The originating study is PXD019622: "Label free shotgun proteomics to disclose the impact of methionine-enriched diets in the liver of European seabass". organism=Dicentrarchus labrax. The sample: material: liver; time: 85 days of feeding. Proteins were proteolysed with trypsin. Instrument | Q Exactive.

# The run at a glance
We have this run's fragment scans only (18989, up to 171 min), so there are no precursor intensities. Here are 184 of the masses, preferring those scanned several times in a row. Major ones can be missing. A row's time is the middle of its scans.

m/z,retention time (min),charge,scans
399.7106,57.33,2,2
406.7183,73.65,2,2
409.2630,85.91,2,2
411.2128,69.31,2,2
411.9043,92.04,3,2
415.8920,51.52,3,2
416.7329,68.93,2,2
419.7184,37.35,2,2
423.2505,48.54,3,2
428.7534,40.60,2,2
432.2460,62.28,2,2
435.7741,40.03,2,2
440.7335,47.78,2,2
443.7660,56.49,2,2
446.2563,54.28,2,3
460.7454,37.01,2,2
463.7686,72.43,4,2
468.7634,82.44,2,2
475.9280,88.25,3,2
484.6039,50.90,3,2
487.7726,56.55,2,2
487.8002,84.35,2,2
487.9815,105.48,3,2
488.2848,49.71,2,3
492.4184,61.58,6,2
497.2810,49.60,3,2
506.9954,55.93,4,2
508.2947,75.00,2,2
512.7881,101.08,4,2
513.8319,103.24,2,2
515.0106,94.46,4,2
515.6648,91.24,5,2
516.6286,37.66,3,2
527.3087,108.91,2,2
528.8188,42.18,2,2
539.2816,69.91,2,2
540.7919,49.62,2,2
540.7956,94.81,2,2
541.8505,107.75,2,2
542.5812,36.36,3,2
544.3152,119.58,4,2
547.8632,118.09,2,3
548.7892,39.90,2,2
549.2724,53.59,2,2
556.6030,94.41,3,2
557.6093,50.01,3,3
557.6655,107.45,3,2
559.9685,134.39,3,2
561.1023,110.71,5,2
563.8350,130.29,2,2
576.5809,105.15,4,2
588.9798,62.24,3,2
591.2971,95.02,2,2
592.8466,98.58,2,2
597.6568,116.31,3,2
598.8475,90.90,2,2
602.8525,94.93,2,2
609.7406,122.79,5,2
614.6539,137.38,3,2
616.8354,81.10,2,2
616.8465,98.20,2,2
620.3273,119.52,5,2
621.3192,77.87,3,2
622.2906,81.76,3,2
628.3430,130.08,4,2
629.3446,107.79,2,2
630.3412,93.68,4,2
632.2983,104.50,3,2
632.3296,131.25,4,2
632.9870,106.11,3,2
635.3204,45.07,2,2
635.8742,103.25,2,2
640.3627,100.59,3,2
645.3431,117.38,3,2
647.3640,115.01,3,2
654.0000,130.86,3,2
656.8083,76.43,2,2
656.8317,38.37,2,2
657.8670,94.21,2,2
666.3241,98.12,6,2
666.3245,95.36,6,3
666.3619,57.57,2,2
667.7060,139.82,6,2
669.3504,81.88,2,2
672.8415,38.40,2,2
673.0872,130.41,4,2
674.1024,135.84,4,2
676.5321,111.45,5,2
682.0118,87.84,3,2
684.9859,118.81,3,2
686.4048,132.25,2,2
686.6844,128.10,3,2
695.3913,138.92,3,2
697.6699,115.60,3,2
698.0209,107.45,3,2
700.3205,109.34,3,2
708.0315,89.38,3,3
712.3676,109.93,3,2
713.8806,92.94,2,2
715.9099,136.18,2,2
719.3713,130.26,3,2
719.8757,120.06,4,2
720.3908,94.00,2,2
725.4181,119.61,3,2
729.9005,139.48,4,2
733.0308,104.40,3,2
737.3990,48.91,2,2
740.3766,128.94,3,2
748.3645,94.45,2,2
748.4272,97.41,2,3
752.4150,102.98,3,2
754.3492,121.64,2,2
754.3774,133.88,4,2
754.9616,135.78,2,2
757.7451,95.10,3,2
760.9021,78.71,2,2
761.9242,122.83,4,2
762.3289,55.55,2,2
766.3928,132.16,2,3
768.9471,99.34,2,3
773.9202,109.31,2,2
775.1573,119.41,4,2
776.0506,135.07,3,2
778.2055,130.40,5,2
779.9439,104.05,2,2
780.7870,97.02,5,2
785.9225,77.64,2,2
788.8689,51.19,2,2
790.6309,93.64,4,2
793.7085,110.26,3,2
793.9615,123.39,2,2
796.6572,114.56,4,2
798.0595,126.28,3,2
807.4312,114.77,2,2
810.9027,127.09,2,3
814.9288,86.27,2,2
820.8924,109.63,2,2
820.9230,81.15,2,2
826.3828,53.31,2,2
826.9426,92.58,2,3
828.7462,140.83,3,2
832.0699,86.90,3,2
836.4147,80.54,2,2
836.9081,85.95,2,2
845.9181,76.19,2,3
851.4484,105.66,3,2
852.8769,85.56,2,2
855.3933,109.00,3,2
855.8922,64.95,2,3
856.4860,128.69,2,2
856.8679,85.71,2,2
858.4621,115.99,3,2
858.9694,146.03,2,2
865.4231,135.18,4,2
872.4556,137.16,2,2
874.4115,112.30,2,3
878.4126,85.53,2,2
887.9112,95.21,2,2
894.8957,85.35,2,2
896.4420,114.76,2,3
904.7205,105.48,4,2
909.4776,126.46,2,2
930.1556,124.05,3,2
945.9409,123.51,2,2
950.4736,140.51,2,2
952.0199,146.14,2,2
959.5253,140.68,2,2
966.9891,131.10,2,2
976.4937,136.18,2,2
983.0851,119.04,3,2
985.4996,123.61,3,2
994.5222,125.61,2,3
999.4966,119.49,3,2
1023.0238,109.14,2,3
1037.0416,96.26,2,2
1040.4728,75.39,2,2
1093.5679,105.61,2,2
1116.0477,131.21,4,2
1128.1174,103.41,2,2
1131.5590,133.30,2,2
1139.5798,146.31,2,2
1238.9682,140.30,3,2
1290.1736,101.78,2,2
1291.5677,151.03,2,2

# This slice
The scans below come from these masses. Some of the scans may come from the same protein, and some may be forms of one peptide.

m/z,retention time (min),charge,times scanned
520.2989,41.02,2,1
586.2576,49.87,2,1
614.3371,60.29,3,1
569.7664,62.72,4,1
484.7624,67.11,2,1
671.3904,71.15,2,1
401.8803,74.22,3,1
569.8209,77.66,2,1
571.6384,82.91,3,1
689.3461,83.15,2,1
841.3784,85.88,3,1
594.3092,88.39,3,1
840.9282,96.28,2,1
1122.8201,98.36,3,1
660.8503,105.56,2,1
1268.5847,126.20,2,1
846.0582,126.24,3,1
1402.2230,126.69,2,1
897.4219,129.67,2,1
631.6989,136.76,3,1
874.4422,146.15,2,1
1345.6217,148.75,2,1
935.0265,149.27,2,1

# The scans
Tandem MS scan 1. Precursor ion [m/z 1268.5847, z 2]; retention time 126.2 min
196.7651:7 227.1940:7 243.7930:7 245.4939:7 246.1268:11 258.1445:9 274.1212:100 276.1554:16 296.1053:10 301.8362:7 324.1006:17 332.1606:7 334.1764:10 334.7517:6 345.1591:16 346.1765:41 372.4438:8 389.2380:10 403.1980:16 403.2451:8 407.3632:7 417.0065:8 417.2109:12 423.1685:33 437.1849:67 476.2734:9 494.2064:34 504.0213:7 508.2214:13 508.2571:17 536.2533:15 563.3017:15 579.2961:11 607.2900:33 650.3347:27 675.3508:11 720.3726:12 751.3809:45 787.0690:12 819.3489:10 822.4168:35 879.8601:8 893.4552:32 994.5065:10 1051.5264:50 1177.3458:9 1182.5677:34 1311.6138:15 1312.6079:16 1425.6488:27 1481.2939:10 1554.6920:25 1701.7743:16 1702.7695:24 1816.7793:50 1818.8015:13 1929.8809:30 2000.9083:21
Matches:
#1 LC[Carbamidomethyl]YVALDFENEMGTAATSSSLEK, 99%
Ion assignments: 246.1268 [a2], 258.1445 [y2-H2O], 274.1212 [b2], 276.1554 [y2], 296.1053 [C[Carbamidomethyl]Y-CO internal], 324.1006 [C[Carbamidomethyl]Y internal], 334.1764 [YVA internal], 389.2380 [y3], 423.1685 [C[Carbamidomethyl]YV internal], 437.1849 [b3], 476.2734 [y4], 494.2064 [C[Carbamidomethyl]YVA internal], 508.2571 [a4], 536.2533 [b4], 563.3017 [y5], 579.2961 [a5], 607.2900 [b5], 650.3347 [y6], 720.3726 [b6], 751.3809 [y7], 822.4168 [y8], 893.4552 [y9], 994.5065 [y10], 1051.5264 [y11], 1182.5677 [y12], 1311.6138 [y13], 1312.6079 [y13 isotope], 1425.6488 [y14], 1554.6920 [y15], 1701.7743 [y16], 1702.7695 [y16 isotope], 1816.7793 [y17], 1929.8809 [y18], 2000.9083 [y19]

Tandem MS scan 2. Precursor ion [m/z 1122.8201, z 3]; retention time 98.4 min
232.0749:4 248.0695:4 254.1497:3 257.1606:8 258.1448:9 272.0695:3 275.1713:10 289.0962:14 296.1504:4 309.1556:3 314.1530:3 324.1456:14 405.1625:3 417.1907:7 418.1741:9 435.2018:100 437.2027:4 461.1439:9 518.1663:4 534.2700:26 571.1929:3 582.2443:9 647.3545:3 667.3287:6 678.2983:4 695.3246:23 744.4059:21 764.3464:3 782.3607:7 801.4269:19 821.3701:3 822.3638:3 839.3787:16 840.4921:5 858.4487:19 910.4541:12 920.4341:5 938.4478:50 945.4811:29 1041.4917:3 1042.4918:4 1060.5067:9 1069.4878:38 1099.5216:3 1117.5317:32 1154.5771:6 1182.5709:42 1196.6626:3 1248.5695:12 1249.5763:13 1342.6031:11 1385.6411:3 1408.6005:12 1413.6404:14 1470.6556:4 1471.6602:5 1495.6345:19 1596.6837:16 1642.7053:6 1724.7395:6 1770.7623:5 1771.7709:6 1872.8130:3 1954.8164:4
Matches:
#1 HWGSNISGVMIC[Carbamidomethyl]AGGDGATSC[Carbamidomethyl]MGDSGGPLVC[Carbamidomethyl]QK, 99%
Ion assignments: 232.0749 [C[Carbamidomethyl]A internal], 248.0695 [SC[Carbamidomethyl] internal], 257.1606 [y2-H2O], 258.1448 [y2-NH3], 275.1713 [y2], 289.0962 [C[Carbamidomethyl]Q internal], 296.1504 [a2], 324.1456 [b2], 405.1625 [MIC[Carbamidomethyl] internal], 417.1907 [y3-H2O], 418.1741 [y3-NH3], 435.2018 [y3], 534.2700 [y4], 582.2443 [b5], 647.3545 [y5], 667.3287 [a6], 678.2983 [b6-NH3], 695.3246 [b6], 744.4059 [y6], 764.3464 [b15^2], 782.3607 [b7], 801.4269 [y7], 821.3701 [b8-H2O], 839.3787 [b8], 858.4487 [y8], 910.4541 [a9], 920.4341 [b9-H2O], 938.4478 [b9], 945.4811 [y9], 1041.4917 [a10], 1042.4918 [y10-H2O], 1060.5067 [y10], 1069.4878 [b10], 1099.5216 [y11-H2O], 1117.5317 [y11], 1154.5771 [a11], 1182.5709 [b11], 1248.5695 [y12], 1249.5763 [y12 isotope], 1342.6031 [b12], 1385.6411 [a13], 1408.6005 [y13], 1413.6404 [b13], 1470.6556 [b14], 1471.6602 [b14 isotope], 1495.6345 [y14], 1596.6837 [y15], 1642.7053 [b16], 1724.7395 [y17], 1770.7623 [b18], 1771.7709 [b18 isotope]

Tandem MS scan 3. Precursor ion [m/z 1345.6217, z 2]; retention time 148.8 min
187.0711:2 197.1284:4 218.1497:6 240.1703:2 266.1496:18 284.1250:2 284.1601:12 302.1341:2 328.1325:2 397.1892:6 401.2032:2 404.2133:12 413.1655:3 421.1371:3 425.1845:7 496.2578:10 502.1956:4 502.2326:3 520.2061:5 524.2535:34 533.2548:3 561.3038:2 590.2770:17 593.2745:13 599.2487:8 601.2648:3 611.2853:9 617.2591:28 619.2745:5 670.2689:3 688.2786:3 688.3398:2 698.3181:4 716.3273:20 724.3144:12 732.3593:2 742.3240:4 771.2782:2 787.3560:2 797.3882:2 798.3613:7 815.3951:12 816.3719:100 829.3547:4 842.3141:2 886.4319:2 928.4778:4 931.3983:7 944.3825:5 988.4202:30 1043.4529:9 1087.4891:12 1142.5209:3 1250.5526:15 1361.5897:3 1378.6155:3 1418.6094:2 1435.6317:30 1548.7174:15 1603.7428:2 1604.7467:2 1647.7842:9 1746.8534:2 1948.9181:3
Matches:
#1 C[Pyro-carbamidomethyl]IAPVSMSDVVLGQYVGDPEGEGEAK, 70%
Ion assignments: 187.0711 [EG internal], 197.1284 [PV internal], 218.1497 [y2], 266.1496 [PVS-H2O internal], 284.1250 [PEG internal], 284.1601 [PVS internal], 302.1341 [SDV internal], 328.1325 [b3], 397.1892 [a4], 401.2032 [SDVV internal], 404.2133 [y4], 413.1655 [PEGE internal], 421.1371 [SMSD internal], 425.1845 [b4], 496.2578 [a5], 502.2326 [PVSMS internal], 524.2535 [b5], 533.2548 [y5], 590.2770 [y6], 593.2745 [b6-H2O], 611.2853 [b6], 617.2591 [PVSMSD internal], 724.3144 [b7-H2O], 742.3240 [b7], 798.3613 [y8-H2O], 815.3951 [y16-H2O^2], 816.3719 [y8], 829.3547 [b8], 931.3983 [y9], 944.3825 [b9], 988.4202 [y10], 1043.4529 [b10], 1087.4891 [y11], 1142.5209 [b11], 1250.5526 [y12], 1361.5897 [y13-NH3], 1378.6155 [y13], 1418.6094 [y14-NH3], 1435.6317 [y14], 1548.7174 [y15], 1603.7428 [b15], 1604.7467 [b15 isotope], 1647.7842 [y16], 1746.8534 [y17], 1948.9181 [y19]

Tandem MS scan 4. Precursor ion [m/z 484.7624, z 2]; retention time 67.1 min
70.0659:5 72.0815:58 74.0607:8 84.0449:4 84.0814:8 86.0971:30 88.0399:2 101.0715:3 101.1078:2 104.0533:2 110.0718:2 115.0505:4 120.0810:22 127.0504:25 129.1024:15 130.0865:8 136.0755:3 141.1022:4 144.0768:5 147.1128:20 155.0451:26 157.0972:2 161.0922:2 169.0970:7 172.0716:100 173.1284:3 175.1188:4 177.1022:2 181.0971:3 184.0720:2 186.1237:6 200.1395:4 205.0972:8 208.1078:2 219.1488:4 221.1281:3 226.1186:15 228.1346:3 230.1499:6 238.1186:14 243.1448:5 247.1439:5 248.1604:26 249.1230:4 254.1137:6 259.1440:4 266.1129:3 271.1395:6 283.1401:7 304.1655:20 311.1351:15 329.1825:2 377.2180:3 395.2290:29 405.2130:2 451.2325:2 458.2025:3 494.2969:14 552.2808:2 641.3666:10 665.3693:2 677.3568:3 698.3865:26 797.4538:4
Matches:
#1 GNVGFVFTK, 99%
Ion assignments: 72.0815 [Imm-V], 74.0607 [Imm-T], 84.0814 [Imm-K-NH3], 101.1078 [Imm-K], 120.0810 [Imm-F], 129.1024 [y1-H2O], 130.0865 [y1-NH3], 144.0768 [a2], 147.1128 [y1], 155.0451 [b2-NH3], 157.0972 [VG internal], 172.0716 [b2], 177.1022 [GF-CO internal], 205.0972 [GF internal], 219.1488 [FV-CO internal], 221.1281 [FT-CO internal], 230.1499 [y2-H2O], 243.1448 [a3], 247.1439 [FV internal], 248.1604 [y2], 249.1230 [FT internal], 254.1137 [b3-NH3], 271.1395 [b3], 304.1655 [VGF internal], 311.1351 [b4-NH3], 377.2180 [y3-H2O], 395.2290 [y3], 451.2325 [GFVF internal], 458.2025 [b5-NH3], 494.2969 [y4], 641.3666 [y5], 698.3865 [y6], 797.4538 [y7]

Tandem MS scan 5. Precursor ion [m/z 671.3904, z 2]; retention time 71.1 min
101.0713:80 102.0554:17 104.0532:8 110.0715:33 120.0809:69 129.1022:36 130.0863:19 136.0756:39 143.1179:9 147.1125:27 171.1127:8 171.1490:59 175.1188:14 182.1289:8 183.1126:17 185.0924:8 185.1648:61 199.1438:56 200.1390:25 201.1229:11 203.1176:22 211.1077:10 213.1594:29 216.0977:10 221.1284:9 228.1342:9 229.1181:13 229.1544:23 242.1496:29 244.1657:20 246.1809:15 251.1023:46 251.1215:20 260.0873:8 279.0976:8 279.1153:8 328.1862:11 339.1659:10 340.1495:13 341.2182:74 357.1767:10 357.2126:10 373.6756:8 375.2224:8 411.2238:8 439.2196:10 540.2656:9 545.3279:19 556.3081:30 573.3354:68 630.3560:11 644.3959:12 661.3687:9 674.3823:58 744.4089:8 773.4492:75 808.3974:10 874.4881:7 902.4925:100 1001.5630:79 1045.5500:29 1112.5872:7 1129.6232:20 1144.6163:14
Matches:
#1 VLQVEVTPTISR, 99%
Ion assignments: 101.0713 [Imm-Q], 102.0554 [Imm-E], 175.1188 [y1], 185.1648 [a2], 213.1594 [b2], 328.1862 [VEV internal], 339.1659 [QVE-H2O internal], 341.2182 [b3], 357.1767 [QVE internal], 556.3081 [y5-NH3], 573.3354 [y5], 674.3823 [y6], 773.4492 [y7], 902.4925 [y8], 1001.5630 [y9], 1112.5872 [y10-NH3], 1129.6232 [y10]

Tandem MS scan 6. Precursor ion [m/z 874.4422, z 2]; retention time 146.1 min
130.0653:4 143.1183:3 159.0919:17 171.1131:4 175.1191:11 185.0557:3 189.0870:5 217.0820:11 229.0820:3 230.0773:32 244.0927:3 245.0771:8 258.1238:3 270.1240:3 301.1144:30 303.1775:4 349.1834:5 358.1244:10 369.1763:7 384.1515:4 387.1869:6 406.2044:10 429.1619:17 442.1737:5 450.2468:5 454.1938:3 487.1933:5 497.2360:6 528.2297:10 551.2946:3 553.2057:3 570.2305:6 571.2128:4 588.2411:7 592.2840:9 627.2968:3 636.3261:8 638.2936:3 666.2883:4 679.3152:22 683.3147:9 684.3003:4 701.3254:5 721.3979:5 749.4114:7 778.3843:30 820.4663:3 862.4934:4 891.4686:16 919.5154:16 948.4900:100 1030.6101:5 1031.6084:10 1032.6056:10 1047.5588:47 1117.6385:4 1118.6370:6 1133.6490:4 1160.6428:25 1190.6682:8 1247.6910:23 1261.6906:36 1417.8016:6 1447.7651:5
Matches:
#1 DNAWTLVGIVSWGSSR, 99%
Ion assignments: 143.1183 [GI-CO internal], 159.0919 [Imm-W], 171.1131 [GI internal], 175.1191 [y1], 230.0773 [b2], 258.1238 [AW internal], 301.1144 [b3], 349.1834 [y3], 406.2044 [y4], 487.1933 [b4], 570.2305 [b5-H2O], 571.2128 [b5-NH3], 588.2411 [b5], 592.2840 [y5], 679.3152 [y6], 683.3147 [b6-H2O], 684.3003 [b6-NH3], 701.3254 [b6], 778.3843 [y7], 891.4686 [y8], 948.4900 [y9], 1047.5588 [y10], 1160.6428 [y11], 1261.6906 [y12], 1447.7651 [y13]
Apparently also in the isolation window: SEIGLGGTLGLLWFQR (2+), giving 217.0820 [b2], 303.1775 [y2], 387.1869 [b4], 450.2468 [y3], 636.3261 [y4], 749.4114 [y5], 862.4934 [y6], 919.5154 [y7], 1032.6056 [y8], 1133.6490 [y9], 1190.6682 [y10], 1247.6910 [y11], 1417.8016 [y13]

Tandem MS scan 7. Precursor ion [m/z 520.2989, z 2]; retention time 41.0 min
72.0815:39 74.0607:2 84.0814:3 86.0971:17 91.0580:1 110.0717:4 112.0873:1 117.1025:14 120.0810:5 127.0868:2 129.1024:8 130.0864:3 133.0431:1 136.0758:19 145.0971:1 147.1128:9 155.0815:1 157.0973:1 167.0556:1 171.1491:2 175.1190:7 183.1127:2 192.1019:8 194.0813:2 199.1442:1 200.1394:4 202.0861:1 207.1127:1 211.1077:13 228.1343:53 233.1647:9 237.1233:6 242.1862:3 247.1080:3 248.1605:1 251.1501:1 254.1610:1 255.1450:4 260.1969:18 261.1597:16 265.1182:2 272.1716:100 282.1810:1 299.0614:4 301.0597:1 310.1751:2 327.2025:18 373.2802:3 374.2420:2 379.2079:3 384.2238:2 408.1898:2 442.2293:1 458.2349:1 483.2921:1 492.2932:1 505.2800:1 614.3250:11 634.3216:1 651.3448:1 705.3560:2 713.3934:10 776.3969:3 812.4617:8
Matches:
#1 VQVVGVADPR, 99%
Ion assignments: 72.0815 [Imm-V], 112.0873 [Imm-R-NH3], 129.1024 [VG-CO internal], 157.0973 [VG internal], 171.1491 [VV-CO internal], 175.1190 [y1], 199.1442 [VV internal], 200.1394 [a2], 211.1077 [b2-NH3], 228.1343 [b2], 254.1610 [y2-H2O], 255.1450 [y2-NH3], 272.1716 [y2], 310.1751 [b3-NH3], 327.2025 [b3], 384.2238 [QVVG internal], 458.2349 [y4], 483.2921 [b5], 614.3250 [y6], 713.3934 [y7], 812.4617 [y8]

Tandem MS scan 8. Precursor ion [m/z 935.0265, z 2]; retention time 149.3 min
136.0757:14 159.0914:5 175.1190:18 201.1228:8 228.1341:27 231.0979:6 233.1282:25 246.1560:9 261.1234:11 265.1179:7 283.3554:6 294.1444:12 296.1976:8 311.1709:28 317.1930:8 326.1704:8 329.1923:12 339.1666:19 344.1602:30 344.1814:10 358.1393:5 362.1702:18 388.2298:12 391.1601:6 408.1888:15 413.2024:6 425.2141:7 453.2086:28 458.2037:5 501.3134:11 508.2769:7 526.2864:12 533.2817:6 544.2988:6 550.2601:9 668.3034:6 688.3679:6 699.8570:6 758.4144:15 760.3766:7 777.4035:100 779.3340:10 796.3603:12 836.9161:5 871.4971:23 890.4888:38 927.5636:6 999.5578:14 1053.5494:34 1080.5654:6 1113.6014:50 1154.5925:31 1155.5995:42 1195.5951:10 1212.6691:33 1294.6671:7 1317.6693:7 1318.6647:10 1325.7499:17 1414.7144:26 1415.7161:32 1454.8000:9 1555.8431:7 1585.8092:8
Matches:
#1 LSITELVNQLQEIAAAR, 99%
Ion assignments: 175.1190 [y1], 201.1228 [b2], 246.1560 [y2], 296.1976 [b3-H2O], 317.1930 [y3], 326.1704 [ITE-H2O internal], 344.1814 [ITE internal], 388.2298 [y4], 501.3134 [y5], 526.2864 [b5-H2O], 544.2988 [b5], 758.4144 [y7], 871.4971 [y8], 999.5578 [y9], 1113.6014 [y10], 1212.6691 [y11], 1325.7499 [y12], 1454.8000 [y13], 1555.8431 [y14]

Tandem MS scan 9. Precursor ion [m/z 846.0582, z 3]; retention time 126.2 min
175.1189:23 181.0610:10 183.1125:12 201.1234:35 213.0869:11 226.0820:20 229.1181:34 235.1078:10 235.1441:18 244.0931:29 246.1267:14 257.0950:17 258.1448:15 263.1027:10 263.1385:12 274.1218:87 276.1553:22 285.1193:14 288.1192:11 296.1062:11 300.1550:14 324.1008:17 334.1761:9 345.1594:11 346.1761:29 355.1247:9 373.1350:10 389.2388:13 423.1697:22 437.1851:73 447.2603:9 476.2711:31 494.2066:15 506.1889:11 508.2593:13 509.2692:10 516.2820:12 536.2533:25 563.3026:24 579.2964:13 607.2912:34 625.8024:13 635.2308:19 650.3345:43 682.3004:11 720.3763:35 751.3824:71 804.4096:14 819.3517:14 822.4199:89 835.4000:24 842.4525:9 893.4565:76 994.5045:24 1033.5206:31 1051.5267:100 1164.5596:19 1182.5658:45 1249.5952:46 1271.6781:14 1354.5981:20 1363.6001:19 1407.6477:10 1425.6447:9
Same neutral mass as scan 1, in a different charge state and at about the same time. Shared peaks include scan 1's y6, y7, y8, y9, y10, y11, y12 and y14.
Matches:
#1 LC[Carbamidomethyl]YVALDFENEMGTAATSSSLEK, 99%
Ion assignments: 183.1125 [SL-H2O internal], 201.1234 [SL internal], 226.0820 [EN-H2O internal], 229.1181 [LD internal], 235.1078 [DF-CO internal], 235.1441 [YV-CO internal], 244.0931 [EN internal], 246.1267 [a2], 258.1448 [y2-H2O], 263.1027 [DF internal], 263.1385 [YV internal], 274.1218 [b2], 276.1553 [y2], 296.1062 [C[Carbamidomethyl]Y-CO internal], 300.1550 [ALD internal], 324.1008 [C[Carbamidomethyl]Y internal], 334.1761 [YVA internal], 355.1247 [ENE-H2O internal], 373.1350 [ENE internal], 389.2388 [y3], 423.1697 [C[Carbamidomethyl]YV internal], 437.1851 [b3], 447.2603 [YVAL internal], 476.2711 [y4], 494.2066 [C[Carbamidomethyl]YVA internal], 506.1889 [DFEN internal], 508.2593 [a4], 536.2533 [b4], 563.3026 [y5], 579.2964 [a5], 607.2912 [b5], 650.3345 [y6], 720.3763 [b6], 751.3824 [y7], 804.4096 [y8-H2O], 822.4199 [y8], 835.4000 [b7], 893.4565 [y9], 994.5045 [y10], 1033.5206 [y11-H2O], 1051.5267 [y11], 1164.5596 [y12-H2O], 1182.5658 [y12], 1354.5981 [b11], 1407.6477 [y14-H2O], 1425.6447 [y14]

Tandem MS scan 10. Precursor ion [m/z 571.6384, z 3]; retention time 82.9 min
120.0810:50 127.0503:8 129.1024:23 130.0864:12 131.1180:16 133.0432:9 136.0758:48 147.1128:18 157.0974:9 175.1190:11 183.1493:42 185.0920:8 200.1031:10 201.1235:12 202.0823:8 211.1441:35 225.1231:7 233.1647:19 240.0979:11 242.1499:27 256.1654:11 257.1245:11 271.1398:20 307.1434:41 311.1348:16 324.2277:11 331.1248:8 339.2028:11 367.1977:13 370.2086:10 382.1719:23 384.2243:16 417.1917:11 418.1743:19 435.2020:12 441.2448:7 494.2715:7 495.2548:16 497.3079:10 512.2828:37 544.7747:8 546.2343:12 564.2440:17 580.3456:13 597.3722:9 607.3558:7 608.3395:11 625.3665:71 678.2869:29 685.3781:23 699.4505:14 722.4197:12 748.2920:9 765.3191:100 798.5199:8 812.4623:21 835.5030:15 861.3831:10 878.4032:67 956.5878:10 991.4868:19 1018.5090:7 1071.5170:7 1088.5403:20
Matches:
#1 LQQAALPLLSNEQC[Carbamidomethyl]K, 99%
Ion assignments: 129.1024 [y1-H2O], 130.0864 [y1-NH3], 133.0432 [Imm-C(cam)], 147.1128 [y1], 183.1493 [LP-CO internal], 200.1031 [QA internal], 201.1235 [LS internal], 202.0823 [SN internal], 211.1441 [LP internal], 225.1231 [b2-NH3], 242.1499 [b2], 256.1654 [AAL internal], 257.1245 [QQ internal], 271.1398 [QAA internal], 307.1434 [y2], 324.2277 [LPL internal], 331.1248 [SNE internal], 370.2086 [b3], 384.2243 [QAAL internal], 417.1917 [y3-H2O], 418.1743 [y3-NH3], 435.2020 [y3], 441.2448 [b4], 494.2715 [b5-H2O], 495.2548 [b5-NH3], 512.2828 [b5], 544.7747 [y9^2], 546.2343 [y4-H2O], 564.2440 [y4], 597.3722 [a6], 607.3558 [b6-H2O], 608.3395 [b6-NH3], 625.3665 [b6], 678.2869 [y5], 722.4197 [b7], 748.2920 [y6-NH3], 765.3191 [y6], 835.5030 [b8], 861.3831 [y7-NH3], 878.4032 [y7], 991.4868 [y8], 1071.5170 [y9-NH3], 1088.5403 [y9]

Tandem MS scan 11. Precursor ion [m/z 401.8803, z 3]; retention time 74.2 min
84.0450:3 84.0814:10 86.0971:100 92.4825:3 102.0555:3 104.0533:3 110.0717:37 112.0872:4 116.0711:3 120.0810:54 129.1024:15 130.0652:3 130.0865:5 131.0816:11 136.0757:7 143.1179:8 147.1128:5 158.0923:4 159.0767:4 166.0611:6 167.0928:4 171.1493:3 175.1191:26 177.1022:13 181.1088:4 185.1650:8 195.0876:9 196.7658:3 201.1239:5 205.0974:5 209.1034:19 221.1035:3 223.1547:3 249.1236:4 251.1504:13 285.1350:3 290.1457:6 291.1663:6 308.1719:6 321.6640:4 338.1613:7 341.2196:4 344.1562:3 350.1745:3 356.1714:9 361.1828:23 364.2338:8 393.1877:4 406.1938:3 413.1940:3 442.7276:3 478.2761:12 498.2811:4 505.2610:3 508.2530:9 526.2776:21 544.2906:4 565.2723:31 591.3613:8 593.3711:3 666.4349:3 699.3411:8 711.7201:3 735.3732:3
Matches:
#1 HAFIGLGFADR, 99%
Ion assignments: 86.0971 [Imm-L/I], 110.0717 [Imm-H], 112.0872 [Imm-R-NH3], 120.0810 [Imm-F], 158.0923 [y1-NH3], 175.1191 [y1], 177.1022 [GF-CO internal], 181.1088 [a2], 205.0974 [GF internal], 209.1034 [b2], 290.1457 [y2], 338.1613 [b3-H2O], 341.2196 [IGLG internal], 344.1562 [y3-NH3], 356.1714 [b3], 361.1828 [y3], 498.2811 [a5], 508.2530 [y4], 526.2776 [b5], 565.2723 [y5], 735.3732 [y7]

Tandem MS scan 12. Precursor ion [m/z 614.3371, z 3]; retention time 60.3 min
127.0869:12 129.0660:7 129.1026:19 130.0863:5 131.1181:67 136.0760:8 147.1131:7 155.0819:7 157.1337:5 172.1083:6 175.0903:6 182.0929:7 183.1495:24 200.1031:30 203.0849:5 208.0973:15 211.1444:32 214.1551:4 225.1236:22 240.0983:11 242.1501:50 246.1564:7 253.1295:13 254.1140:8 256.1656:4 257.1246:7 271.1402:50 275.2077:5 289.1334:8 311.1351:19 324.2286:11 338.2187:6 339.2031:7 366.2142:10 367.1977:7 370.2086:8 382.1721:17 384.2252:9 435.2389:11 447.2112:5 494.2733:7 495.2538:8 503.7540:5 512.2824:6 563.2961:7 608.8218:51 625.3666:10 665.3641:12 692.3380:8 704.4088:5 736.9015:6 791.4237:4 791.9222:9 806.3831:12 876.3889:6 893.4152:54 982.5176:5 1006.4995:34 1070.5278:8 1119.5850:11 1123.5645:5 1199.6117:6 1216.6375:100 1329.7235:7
Against scan 10, the neutral mass is about 128.10 Da heavier. Shared peaks include scan 10's b2, b3, b5, b6 and y1. Shifted by that mass: scan 10's y2 to 435.2389 (y3 here), y3 to 563.2961 (y4 here), y4 to 692.3380 (y5 here), y5 to 806.3831 (y6 here), y6 to 893.4152 (y7 here).
Matches:
#1 LQQAALPLLSNEQC[Carbamidomethyl]KK, 99%
Ion assignments: 129.1026 [y1-H2O], 130.0863 [y1-NH3], 147.1131 [y1], 172.1083 [QA-CO internal], 183.1495 [LP-CO internal], 200.1031 [QA internal], 211.1444 [LP internal], 214.1551 [a2], 225.1236 [b2-NH3], 242.1501 [b2], 256.1656 [AAL internal], 257.1246 [QQ internal], 271.1402 [QAA internal], 275.2077 [y2], 289.1334 [C[Carbamidomethyl]K internal], 324.2286 [LPL internal], 370.2086 [b3], 384.2252 [QAAL internal], 435.2389 [y3], 447.2112 [y7^2], 494.2733 [b5-H2O], 495.2538 [b5-NH3], 503.7540 [y8^2], 512.2824 [b5], 563.2961 [y4], 608.8218 [y10^2], 625.3666 [b6], 665.3641 [y11^2], 692.3380 [y5], 704.4088 [b7-H2O], 791.4237 [y14-H2O^2], 791.9222 [y14-NH3^2], 806.3831 [y6], 876.3889 [y7-NH3], 893.4152 [y7], 1006.4995 [y8], 1119.5850 [y9], 1199.6117 [y10-NH3], 1216.6375 [y10], 1329.7235 [y11]

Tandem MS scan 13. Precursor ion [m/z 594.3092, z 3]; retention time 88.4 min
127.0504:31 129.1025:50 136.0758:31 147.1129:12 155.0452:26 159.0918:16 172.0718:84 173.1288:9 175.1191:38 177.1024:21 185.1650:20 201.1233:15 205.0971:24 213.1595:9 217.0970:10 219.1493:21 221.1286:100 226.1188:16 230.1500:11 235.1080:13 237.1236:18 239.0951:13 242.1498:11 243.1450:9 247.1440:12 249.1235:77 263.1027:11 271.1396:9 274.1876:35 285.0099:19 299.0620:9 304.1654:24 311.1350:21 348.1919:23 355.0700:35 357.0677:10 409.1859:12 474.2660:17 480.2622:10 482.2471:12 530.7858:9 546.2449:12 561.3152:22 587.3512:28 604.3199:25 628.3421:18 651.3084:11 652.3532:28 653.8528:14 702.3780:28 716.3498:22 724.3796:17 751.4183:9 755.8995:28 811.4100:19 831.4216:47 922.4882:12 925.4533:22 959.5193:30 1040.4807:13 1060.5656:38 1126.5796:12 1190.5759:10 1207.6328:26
Compared with scan 4, this peptide measures about 812.40 Da heavier. Recurring here: scan 4's b2 and b3. Shifted by that mass: that scan's y1 to 959.5193 (y8 here), y2 to 1060.5656 (y9 here), y3 to 1207.6328 (y10 here).
Matches:
#1 GNVGFVFTKEDLAEVR, 90%
Ion assignments: 155.0452 [b2-NH3], 172.0718 [b2], 175.1191 [y1], 243.1450 [a3], 271.1396 [b3], 274.1876 [y2], 304.1654 [VGF internal], 311.1350 [b4-NH3], 348.1919 [VFT internal], 474.2660 [y4], 480.2622 [y8^2], 530.7858 [y9^2], 587.3512 [y5], 604.3199 [y10^2], 653.8528 [y11^2], 702.3780 [y6], 755.8995 [y13^2], 831.4216 [y7], 959.5193 [y8], 1060.5656 [y9], 1207.6328 [y10]

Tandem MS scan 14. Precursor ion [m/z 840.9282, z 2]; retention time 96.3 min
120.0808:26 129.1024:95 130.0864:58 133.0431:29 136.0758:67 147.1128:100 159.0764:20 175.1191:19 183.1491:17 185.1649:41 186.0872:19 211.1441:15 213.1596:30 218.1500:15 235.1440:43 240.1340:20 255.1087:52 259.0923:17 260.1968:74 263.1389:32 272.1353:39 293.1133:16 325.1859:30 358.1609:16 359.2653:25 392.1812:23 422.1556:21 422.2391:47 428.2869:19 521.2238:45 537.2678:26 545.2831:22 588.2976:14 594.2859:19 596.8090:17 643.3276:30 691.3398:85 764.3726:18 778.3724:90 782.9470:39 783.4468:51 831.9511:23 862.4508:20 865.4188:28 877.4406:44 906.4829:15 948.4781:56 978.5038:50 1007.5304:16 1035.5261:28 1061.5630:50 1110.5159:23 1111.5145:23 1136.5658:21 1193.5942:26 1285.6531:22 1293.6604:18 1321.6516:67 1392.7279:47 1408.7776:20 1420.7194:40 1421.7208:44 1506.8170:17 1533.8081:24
Matches:
#1 VYEEVLAVSPGN[Deamidated]GFAK, 99%
Ion assignments: 120.0808 [Imm-F], 129.1024 [y1-H2O], 130.0864 [y1-NH3], 136.0758 [Imm-Y], 147.1128 [y1], 218.1500 [y2], 235.1440 [a2], 263.1389 [b2], 358.1609 [EEV internal], 392.1812 [b3], 422.1556 [YEE internal], 422.2391 [y4], 521.2238 [b4], 537.2678 [y5], 594.2859 [y6], 691.3398 [y7], 778.3724 [y8], 877.4406 [y9], 948.4781 [y10], 1061.5630 [y11]

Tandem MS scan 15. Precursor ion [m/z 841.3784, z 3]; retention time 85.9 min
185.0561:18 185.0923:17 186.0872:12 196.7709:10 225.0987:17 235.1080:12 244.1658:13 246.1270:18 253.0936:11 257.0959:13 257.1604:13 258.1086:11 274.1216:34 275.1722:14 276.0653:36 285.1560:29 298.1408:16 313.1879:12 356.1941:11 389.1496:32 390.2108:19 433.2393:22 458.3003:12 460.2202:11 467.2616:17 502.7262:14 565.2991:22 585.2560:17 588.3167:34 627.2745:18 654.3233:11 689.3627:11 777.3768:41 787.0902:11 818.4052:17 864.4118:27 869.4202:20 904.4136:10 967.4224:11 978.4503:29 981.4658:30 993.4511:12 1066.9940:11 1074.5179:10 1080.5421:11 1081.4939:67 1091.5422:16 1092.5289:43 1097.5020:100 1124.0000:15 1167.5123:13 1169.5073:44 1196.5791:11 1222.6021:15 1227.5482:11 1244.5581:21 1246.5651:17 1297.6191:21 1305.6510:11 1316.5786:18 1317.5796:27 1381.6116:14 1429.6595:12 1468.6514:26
Matches:
#1 LC[Carbamidomethyl]DFGSATTVSHYPDYSWSAQK at M+2, 90%
Ion assignments: 246.1270 [a2], 257.1604 [y2-H2O], 274.1216 [b2], 275.1722 [y2], 389.1496 [b3], 433.2393 [y4], 869.4202 [y7], 967.4224 [y8-NH3], 1081.4939 [y9], 1124.0000 [y20^2], 1227.5482 [y10-NH3], 1244.5581 [y10], 1381.6116 [y11], 1468.6514 [y12]

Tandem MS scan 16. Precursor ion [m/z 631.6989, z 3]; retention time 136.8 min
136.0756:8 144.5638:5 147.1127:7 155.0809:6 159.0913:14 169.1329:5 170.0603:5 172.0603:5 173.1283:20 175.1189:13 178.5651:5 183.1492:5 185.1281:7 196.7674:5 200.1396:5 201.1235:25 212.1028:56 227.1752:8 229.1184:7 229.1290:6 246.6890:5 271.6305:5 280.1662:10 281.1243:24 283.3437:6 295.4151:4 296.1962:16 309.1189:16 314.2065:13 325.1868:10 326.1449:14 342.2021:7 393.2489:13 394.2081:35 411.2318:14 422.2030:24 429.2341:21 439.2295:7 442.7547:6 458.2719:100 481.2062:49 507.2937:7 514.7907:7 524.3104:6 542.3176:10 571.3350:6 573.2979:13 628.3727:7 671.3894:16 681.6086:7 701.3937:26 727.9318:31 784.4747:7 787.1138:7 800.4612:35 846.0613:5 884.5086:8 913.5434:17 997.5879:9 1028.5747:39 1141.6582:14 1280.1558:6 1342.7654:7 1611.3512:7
Matches:
#1 GGPNIISLLDIVKDPVSR, 65%
#2 GGPNIISLIDIVKDPVSR, 30%
Ion assignments under the best match: 155.0809 [GP internal], 173.1283 [IS-CO internal], 175.1189 [y1], 201.1235 [IS internal], 212.1028 [b3], 227.1752 [II internal], 229.1184 [LD internal], 296.1962 [IIS-H2O internal], 309.1189 [b4-NH3], 314.2065 [IIS internal], 325.1868 [PNI internal], 326.1449 [b4], 342.2021 [LLD internal], 411.2318 [a5], 422.2030 [b5-NH3], 429.2341 [SLLD internal], 439.2295 [b5], 458.2719 [y4], 514.7907 [y9^2], 571.3350 [y10^2], 573.2979 [y5], 671.3894 [y12^2], 701.3937 [y6], 727.9318 [y13^2], 784.4747 [y14^2], 800.4612 [y7], 913.5434 [y8], 1028.5747 [y9], 1141.6582 [y10]

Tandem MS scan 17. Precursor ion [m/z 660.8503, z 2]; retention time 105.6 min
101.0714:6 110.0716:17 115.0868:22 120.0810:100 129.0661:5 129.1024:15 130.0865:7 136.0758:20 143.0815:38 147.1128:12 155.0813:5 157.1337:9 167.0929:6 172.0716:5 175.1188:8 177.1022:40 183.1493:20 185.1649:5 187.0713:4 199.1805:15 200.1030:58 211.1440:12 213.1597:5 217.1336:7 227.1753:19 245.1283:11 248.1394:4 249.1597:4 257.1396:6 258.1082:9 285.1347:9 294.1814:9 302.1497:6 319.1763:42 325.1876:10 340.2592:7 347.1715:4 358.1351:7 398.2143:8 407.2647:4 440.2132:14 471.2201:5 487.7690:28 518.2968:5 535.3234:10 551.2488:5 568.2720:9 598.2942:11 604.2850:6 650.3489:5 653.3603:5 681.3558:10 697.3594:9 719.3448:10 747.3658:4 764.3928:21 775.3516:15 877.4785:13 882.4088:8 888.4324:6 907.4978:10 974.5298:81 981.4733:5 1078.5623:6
Matches:
#1 AAGFPLNDQLFK, 99%
Ion assignments: 101.0714 [Imm-Q], 115.0868 [a2], 120.0810 [Imm-F], 129.0661 [AG internal], 129.1024 [y1-H2O], 130.0865 [y1-NH3], 143.0815 [b2], 147.1128 [y1], 183.1493 [PL-CO internal], 200.1030 [b3], 211.1440 [PL internal], 217.1336 [FP-CO internal], 245.1283 [FP internal], 294.1814 [y2], 302.1497 [GFP internal], 319.1763 [a4], 325.1876 [PLN internal], 347.1715 [b4], 358.1351 [NDQ internal], 407.2647 [y3], 440.2132 [PLND internal], 471.2201 [LNDQ internal], 487.7690 [y8^2], 518.2968 [y4-NH3], 535.3234 [y4], 568.2720 [PLNDQ internal], 650.3489 [y5], 681.3558 [PLNDQL internal], 747.3658 [y6-NH3], 764.3928 [y6], 877.4785 [y7], 974.5298 [y8]

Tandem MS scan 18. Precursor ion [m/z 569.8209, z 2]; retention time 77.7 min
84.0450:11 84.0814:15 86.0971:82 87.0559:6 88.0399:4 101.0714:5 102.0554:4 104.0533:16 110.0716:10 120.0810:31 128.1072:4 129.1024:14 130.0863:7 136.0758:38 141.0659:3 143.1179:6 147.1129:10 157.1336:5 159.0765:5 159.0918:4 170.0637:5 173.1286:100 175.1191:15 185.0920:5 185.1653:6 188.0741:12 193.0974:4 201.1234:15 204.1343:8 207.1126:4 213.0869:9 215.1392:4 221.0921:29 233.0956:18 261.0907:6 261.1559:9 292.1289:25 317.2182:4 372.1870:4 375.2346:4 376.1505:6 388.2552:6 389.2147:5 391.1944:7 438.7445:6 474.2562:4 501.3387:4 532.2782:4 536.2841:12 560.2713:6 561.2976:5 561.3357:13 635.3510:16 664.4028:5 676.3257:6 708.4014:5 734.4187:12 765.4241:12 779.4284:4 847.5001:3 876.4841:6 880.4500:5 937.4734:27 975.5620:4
Matches:
#1 YGALVVFQGGK, 90%
Ion assignments: 84.0450 [Imm-Q-NH3], 84.0814 [Imm-K-NH3], 86.0971 [Imm-L/I], 101.0714 [Imm-Q], 120.0810 [Imm-F], 129.1024 [y1-H2O], 130.0863 [y1-NH3], 136.0758 [Imm-Y], 147.1129 [y1], 193.0974 [a2], 204.1343 [y2], 221.0921 [b2], 261.1559 [y3], 292.1289 [b3], 372.1870 [y4-NH3], 389.2147 [y4], 536.2841 [y5], 561.2976 [p-NH3^2], 635.3510 [y6], 734.4187 [y7], 847.5001 [y8], 975.5620 [y10]

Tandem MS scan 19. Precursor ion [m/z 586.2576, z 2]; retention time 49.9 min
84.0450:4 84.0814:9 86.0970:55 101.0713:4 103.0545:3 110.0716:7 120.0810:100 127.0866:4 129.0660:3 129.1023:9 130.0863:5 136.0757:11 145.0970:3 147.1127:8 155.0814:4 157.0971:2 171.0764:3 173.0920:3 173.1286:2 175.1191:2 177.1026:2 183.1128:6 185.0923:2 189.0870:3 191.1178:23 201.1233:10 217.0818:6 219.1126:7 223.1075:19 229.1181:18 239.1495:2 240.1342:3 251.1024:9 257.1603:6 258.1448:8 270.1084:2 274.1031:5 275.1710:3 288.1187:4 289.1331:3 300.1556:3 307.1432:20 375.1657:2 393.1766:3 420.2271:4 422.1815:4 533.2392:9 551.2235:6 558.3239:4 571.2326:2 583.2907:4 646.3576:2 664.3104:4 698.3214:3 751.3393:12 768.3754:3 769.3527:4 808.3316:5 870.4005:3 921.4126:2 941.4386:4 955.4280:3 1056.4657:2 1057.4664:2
Matches:
#1 TDGFSIESC[Carbamidomethyl]R, 99%
Ion assignments: 84.0450 [Imm-E-H2O], 86.0970 [Imm-L/I], 120.0810 [Imm-F], 173.1286 [SI-CO internal], 175.1191 [y1], 183.1128 [SI-H2O internal], 189.0870 [a2], 201.1233 [SI internal], 217.0818 [b2], 274.1031 [b3], 422.1815 [y3], 551.2235 [y4], 664.3104 [y5], 751.3393 [y6], 955.4280 [y8]

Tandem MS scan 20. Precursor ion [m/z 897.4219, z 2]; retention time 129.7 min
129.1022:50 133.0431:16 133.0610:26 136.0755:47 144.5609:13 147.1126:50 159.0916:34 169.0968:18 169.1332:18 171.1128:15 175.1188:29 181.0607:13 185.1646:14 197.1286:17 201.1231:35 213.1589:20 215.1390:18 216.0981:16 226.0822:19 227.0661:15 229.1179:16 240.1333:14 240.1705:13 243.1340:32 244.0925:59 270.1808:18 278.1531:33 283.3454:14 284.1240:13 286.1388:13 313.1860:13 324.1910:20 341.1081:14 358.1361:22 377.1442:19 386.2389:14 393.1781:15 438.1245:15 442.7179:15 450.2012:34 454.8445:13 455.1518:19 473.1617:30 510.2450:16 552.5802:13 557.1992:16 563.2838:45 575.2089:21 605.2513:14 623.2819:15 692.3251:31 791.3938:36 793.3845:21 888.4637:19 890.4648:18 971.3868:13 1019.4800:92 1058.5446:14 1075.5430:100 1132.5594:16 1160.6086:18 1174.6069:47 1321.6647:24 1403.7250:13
Matches:
#1 DQNDFVGQVVELGDMK, 99%
Ion assignments: 129.1022 [y1-H2O], 147.1126 [y1], 171.1128 [LG internal], 201.1231 [VE-CO internal], 215.1390 [EL-CO internal], 216.0981 [a2], 226.0822 [b2-H2O], 227.0661 [b2-NH3], 229.1179 [VE internal], 243.1340 [EL internal], 244.0925 [b2], 278.1531 [y2], 286.1388 [LGD internal], 341.1081 [b3-NH3], 358.1361 [b3], 377.1442 [NDF internal], 393.1781 [y3], 450.2012 [y4], 455.1518 [b4-H2O], 473.1617 [b4], 563.2838 [y5], 692.3251 [y6], 791.3938 [y7], 890.4648 [y8], 1075.5430 [y10], 1174.6069 [y11]

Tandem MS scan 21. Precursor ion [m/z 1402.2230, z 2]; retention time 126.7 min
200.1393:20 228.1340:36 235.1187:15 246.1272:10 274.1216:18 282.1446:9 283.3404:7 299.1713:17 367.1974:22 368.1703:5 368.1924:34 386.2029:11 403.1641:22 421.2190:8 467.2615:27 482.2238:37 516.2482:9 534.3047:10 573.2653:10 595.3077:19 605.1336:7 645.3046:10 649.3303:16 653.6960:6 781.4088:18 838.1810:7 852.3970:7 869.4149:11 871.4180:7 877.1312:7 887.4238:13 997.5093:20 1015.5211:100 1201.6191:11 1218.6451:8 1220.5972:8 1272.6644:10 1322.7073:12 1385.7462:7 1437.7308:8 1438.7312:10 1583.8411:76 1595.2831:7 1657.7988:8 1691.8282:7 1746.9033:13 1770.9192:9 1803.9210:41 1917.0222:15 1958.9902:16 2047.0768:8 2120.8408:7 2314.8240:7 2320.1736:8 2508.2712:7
Matches:
#1 NIASVC[Carbamidomethyl]LEIGYPTLASVPHSVIN[Deamidated]GYK, 99%
Ion assignments: 200.1393 [a2], 228.1340 [b2], 235.1187 [PH internal], 246.1272 [C[Carbamidomethyl]L-CO internal], 274.1216 [C[Carbamidomethyl]L internal], 282.1446 [b3-NH3], 299.1713 [b3], 367.1974 [y3], 368.1924 [b4-H2O], 386.2029 [b4], 403.1641 [C[Carbamidomethyl]LE internal], 421.2190 [SVPH internal], 467.2615 [b5-H2O], 482.2238 [y4], 516.2482 [C[Carbamidomethyl]LEI internal], 534.3047 [PHSVI internal], 595.3077 [y5], 645.3046 [b6], 649.3303 [PHSVIN[Deamidated] internal], 781.4088 [y7], 869.4149 [b8-H2O], 887.4238 [b8], 997.5093 [y9-H2O], 1015.5211 [y9], 1201.6191 [y11], 1220.5972 [b11], 1272.6644 [y12], 1385.7462 [y13], 1583.8411 [y15], 1746.9033 [y16], 1770.9192 [b17-H2O], 1803.9210 [y17], 1917.0222 [y18]

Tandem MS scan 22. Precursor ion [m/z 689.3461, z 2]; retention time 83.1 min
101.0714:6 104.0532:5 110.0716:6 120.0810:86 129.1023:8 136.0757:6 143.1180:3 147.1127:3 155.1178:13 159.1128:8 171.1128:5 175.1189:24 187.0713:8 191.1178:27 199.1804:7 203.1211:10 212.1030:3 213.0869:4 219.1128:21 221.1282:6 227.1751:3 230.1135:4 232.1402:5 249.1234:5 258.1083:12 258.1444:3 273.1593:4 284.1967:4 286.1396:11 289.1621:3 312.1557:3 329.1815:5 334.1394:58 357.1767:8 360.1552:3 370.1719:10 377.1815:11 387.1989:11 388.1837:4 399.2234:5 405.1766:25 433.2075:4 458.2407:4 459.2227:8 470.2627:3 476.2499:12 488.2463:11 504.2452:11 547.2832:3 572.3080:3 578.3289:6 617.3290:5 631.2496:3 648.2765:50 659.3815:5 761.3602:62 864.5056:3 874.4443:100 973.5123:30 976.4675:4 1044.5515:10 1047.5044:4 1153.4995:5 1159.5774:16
Matches:
#1 FADAVLIC[Carbamidomethyl]TPDR, 99%
Ion assignments: 120.0810 [Imm-F], 143.1180 [AV-CO internal], 171.1128 [AV internal], 175.1189 [y1], 187.0713 [AD internal], 191.1178 [a2], 199.1804 [LI-CO internal], 213.0869 [PD internal], 219.1128 [b2], 227.1751 [LI internal], 258.1083 [ADA internal], 284.1967 [AVL internal], 286.1396 [DAV internal], 334.1394 [b3], 357.1767 [ADAV internal], 370.1719 [y3-NH3], 377.1815 [a4], 387.1989 [y3], 399.2234 [DAVL internal], 405.1766 [b4], 476.2499 [a5], 488.2463 [y4], 504.2452 [b5], 617.3290 [b6], 631.2496 [y5-NH3], 648.2765 [y5], 761.3602 [y6], 874.4443 [y7], 973.5123 [y8], 1044.5515 [y9], 1159.5774 [y10]

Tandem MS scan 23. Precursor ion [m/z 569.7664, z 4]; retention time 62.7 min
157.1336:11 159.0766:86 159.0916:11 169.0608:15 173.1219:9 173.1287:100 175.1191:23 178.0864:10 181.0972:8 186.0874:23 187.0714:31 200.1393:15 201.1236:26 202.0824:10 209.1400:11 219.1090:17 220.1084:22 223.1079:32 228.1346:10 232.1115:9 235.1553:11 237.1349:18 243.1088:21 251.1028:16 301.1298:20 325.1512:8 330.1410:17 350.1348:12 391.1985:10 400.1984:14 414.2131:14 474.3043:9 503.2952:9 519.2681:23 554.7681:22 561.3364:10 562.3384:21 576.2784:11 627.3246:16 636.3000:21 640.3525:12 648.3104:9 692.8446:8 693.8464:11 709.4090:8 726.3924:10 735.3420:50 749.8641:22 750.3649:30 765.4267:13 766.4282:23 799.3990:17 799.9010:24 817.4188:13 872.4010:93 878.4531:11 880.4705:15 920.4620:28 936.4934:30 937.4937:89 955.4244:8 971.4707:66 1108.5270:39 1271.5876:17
Matches:
#1 DAYSGGQVNLYHVHSEGWTR, 99%
Ion assignments: 159.0766 [a2], 159.0916 [Imm-W], 169.0608 [b2-H2O], 175.1191 [y1], 186.0874 [GQ internal], 187.0714 [b2], 200.1393 [QV-CO internal], 202.0824 [SGG internal], 209.1400 [HV-CO internal], 223.1079 [YS-CO internal], 228.1346 [QV internal], 237.1349 [HV internal], 243.1088 [GGQ internal], 251.1028 [YS internal], 301.1298 [YH internal], 330.1410 [SGGQ internal], 350.1348 [b3], 391.1985 [NLY internal], 400.1984 [YHV internal], 414.2131 [LYH internal], 519.2681 [y4], 554.7681 [y9^2], 636.3000 [y10^2], 648.3104 [y5], 692.8446 [y11^2], 735.3420 [y6], 749.8641 [y12^2], 750.3649 [y12^2 isotope], 799.3990 [y13^2], 799.9010 [y13^2 isotope], 872.4010 [y7], 971.4707 [y8], 1108.5270 [y9], 1271.5876 [y10]
Apparently also in the isolation window: SIGNGFSVTVR (2+), giving 201.1236 [b2], 474.3043 [y4], 561.3364 [y5], 576.2784 [b6], 765.4267 [y7], 936.4934 [y9]

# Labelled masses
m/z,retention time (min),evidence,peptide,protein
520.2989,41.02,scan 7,VQVVGVADPR,Uncharacterized protein (A0A8P4G6Q0)
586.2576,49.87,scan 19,TDGFSIESC[Carbamidomethyl]R,capns1b
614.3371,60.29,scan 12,LQQAALPLLSNEQC[Carbamidomethyl]KK,chymotrypsin (A0A8C4HM90)
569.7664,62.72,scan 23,DAYSGGQVNLYHVHSEGWTR,Proteasome subunit beta (A0A8C4NR21)
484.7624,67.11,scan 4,GNVGFVFTK,60S acidic ribosomal protein P0 (A0A8C4DFZ8)
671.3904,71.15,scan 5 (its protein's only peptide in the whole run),VLQVEVTPTISR,Protein FAM126B (A0A8P4KI43) (rests on one peptide)
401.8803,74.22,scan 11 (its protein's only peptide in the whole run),HAFIGLGFADR,necap2 (rests on one peptide)
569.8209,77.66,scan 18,YGALVVFQGGK,TSFM
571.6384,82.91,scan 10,LQQAALPLLSNEQC[Carbamidomethyl]K,chymotrypsin (A0A8C4HM90)
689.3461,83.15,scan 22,FADAVLIC[Carbamidomethyl]TPDR,Uncharacterized protein (A0A8P4G6Q0)
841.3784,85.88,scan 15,LC[Carbamidomethyl]DFGSATTVSHYPDYSWSAQK at M+2,gak
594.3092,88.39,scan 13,GNVGFVFTKEDLAEVR,60S acidic ribosomal protein P0 (A0A8C4DFZ8)
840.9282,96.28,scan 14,VYEEVLAVSPGN[Deamidated]GFAK,Aspartyl/asparaginyl beta-hydroxylase (A0A8P4GI56)
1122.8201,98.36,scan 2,HWGSNISGVMIC[Carbamidomethyl]AGGDGATSC[Carbamidomethyl]MGDSGGPLVC[Carbamidomethyl]QK,chymotrypsin (A0A8C4HM90)
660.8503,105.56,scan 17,AAGFPLNDQLFK,capns1b
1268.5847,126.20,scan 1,LC[Carbamidomethyl]YVALDFENEMGTAATSSSLEK,acta2
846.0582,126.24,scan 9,LC[Carbamidomethyl]YVALDFENEMGTAATSSSLEK,acta2
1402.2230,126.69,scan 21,NIASVC[Carbamidomethyl]LEIGYPTLASVPHSVIN[Deamidated]GYK,60S acidic ribosomal protein P0 (A0A8C4DFZ8)
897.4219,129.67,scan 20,DQNDFVGQVVELGDMK,gak
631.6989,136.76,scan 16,GGPNIISLLDIVKDPVSR (I or L uncertain),non-specific serine/threonine protein kinase (A0A8P4GED5)
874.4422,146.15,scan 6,DNAWTLVGIVSWGSSR,chymotrypsin (A0A8C4HM90)
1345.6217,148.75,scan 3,C[Pyro-carbamidomethyl]IAPVSMSDVVLGQYVGDPEGEGEAK (uncertain),"Glucose-6-phosphate 1-dehydrogenase (A0A8C4NZR9), if the peptide is right"
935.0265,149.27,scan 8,LSITELVNQLQEIAAAR,gak

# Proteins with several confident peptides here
- Scans 2, 6, 10 and 12: 4 peptides of chymotrypsin (LOC127351038, A0A8C4HM90). These scans cover residues 174-238 of its 264 residues.
- Scans 4, 13 and 21: 3 peptides of 60S acidic ribosomal protein P0 (A0A8C4DFZ8). These scans cover residues 84-99 and 227-252 of its 321 residues.
- Scans 7 and 22: 2 peptides of Uncharacterized protein (zgc:154075, A0A8P4G6Q0). These scans cover residues 40-49 and 80-91 of its 437 residues.
- Scans 8, 15 and 20: 3 peptides of Cyclin-G-associated kinase (gak, A0A8P4G3Q3). These scans cover residues 23-38, 188-209 and 303-319 of its 1309 residues.
- Scans 17 and 19: 2 peptides of Calpain, small subunit 1 b (capns1b, A0A8P4FZM4). These scans cover residues 84-93 and 148-159 of its 216 residues.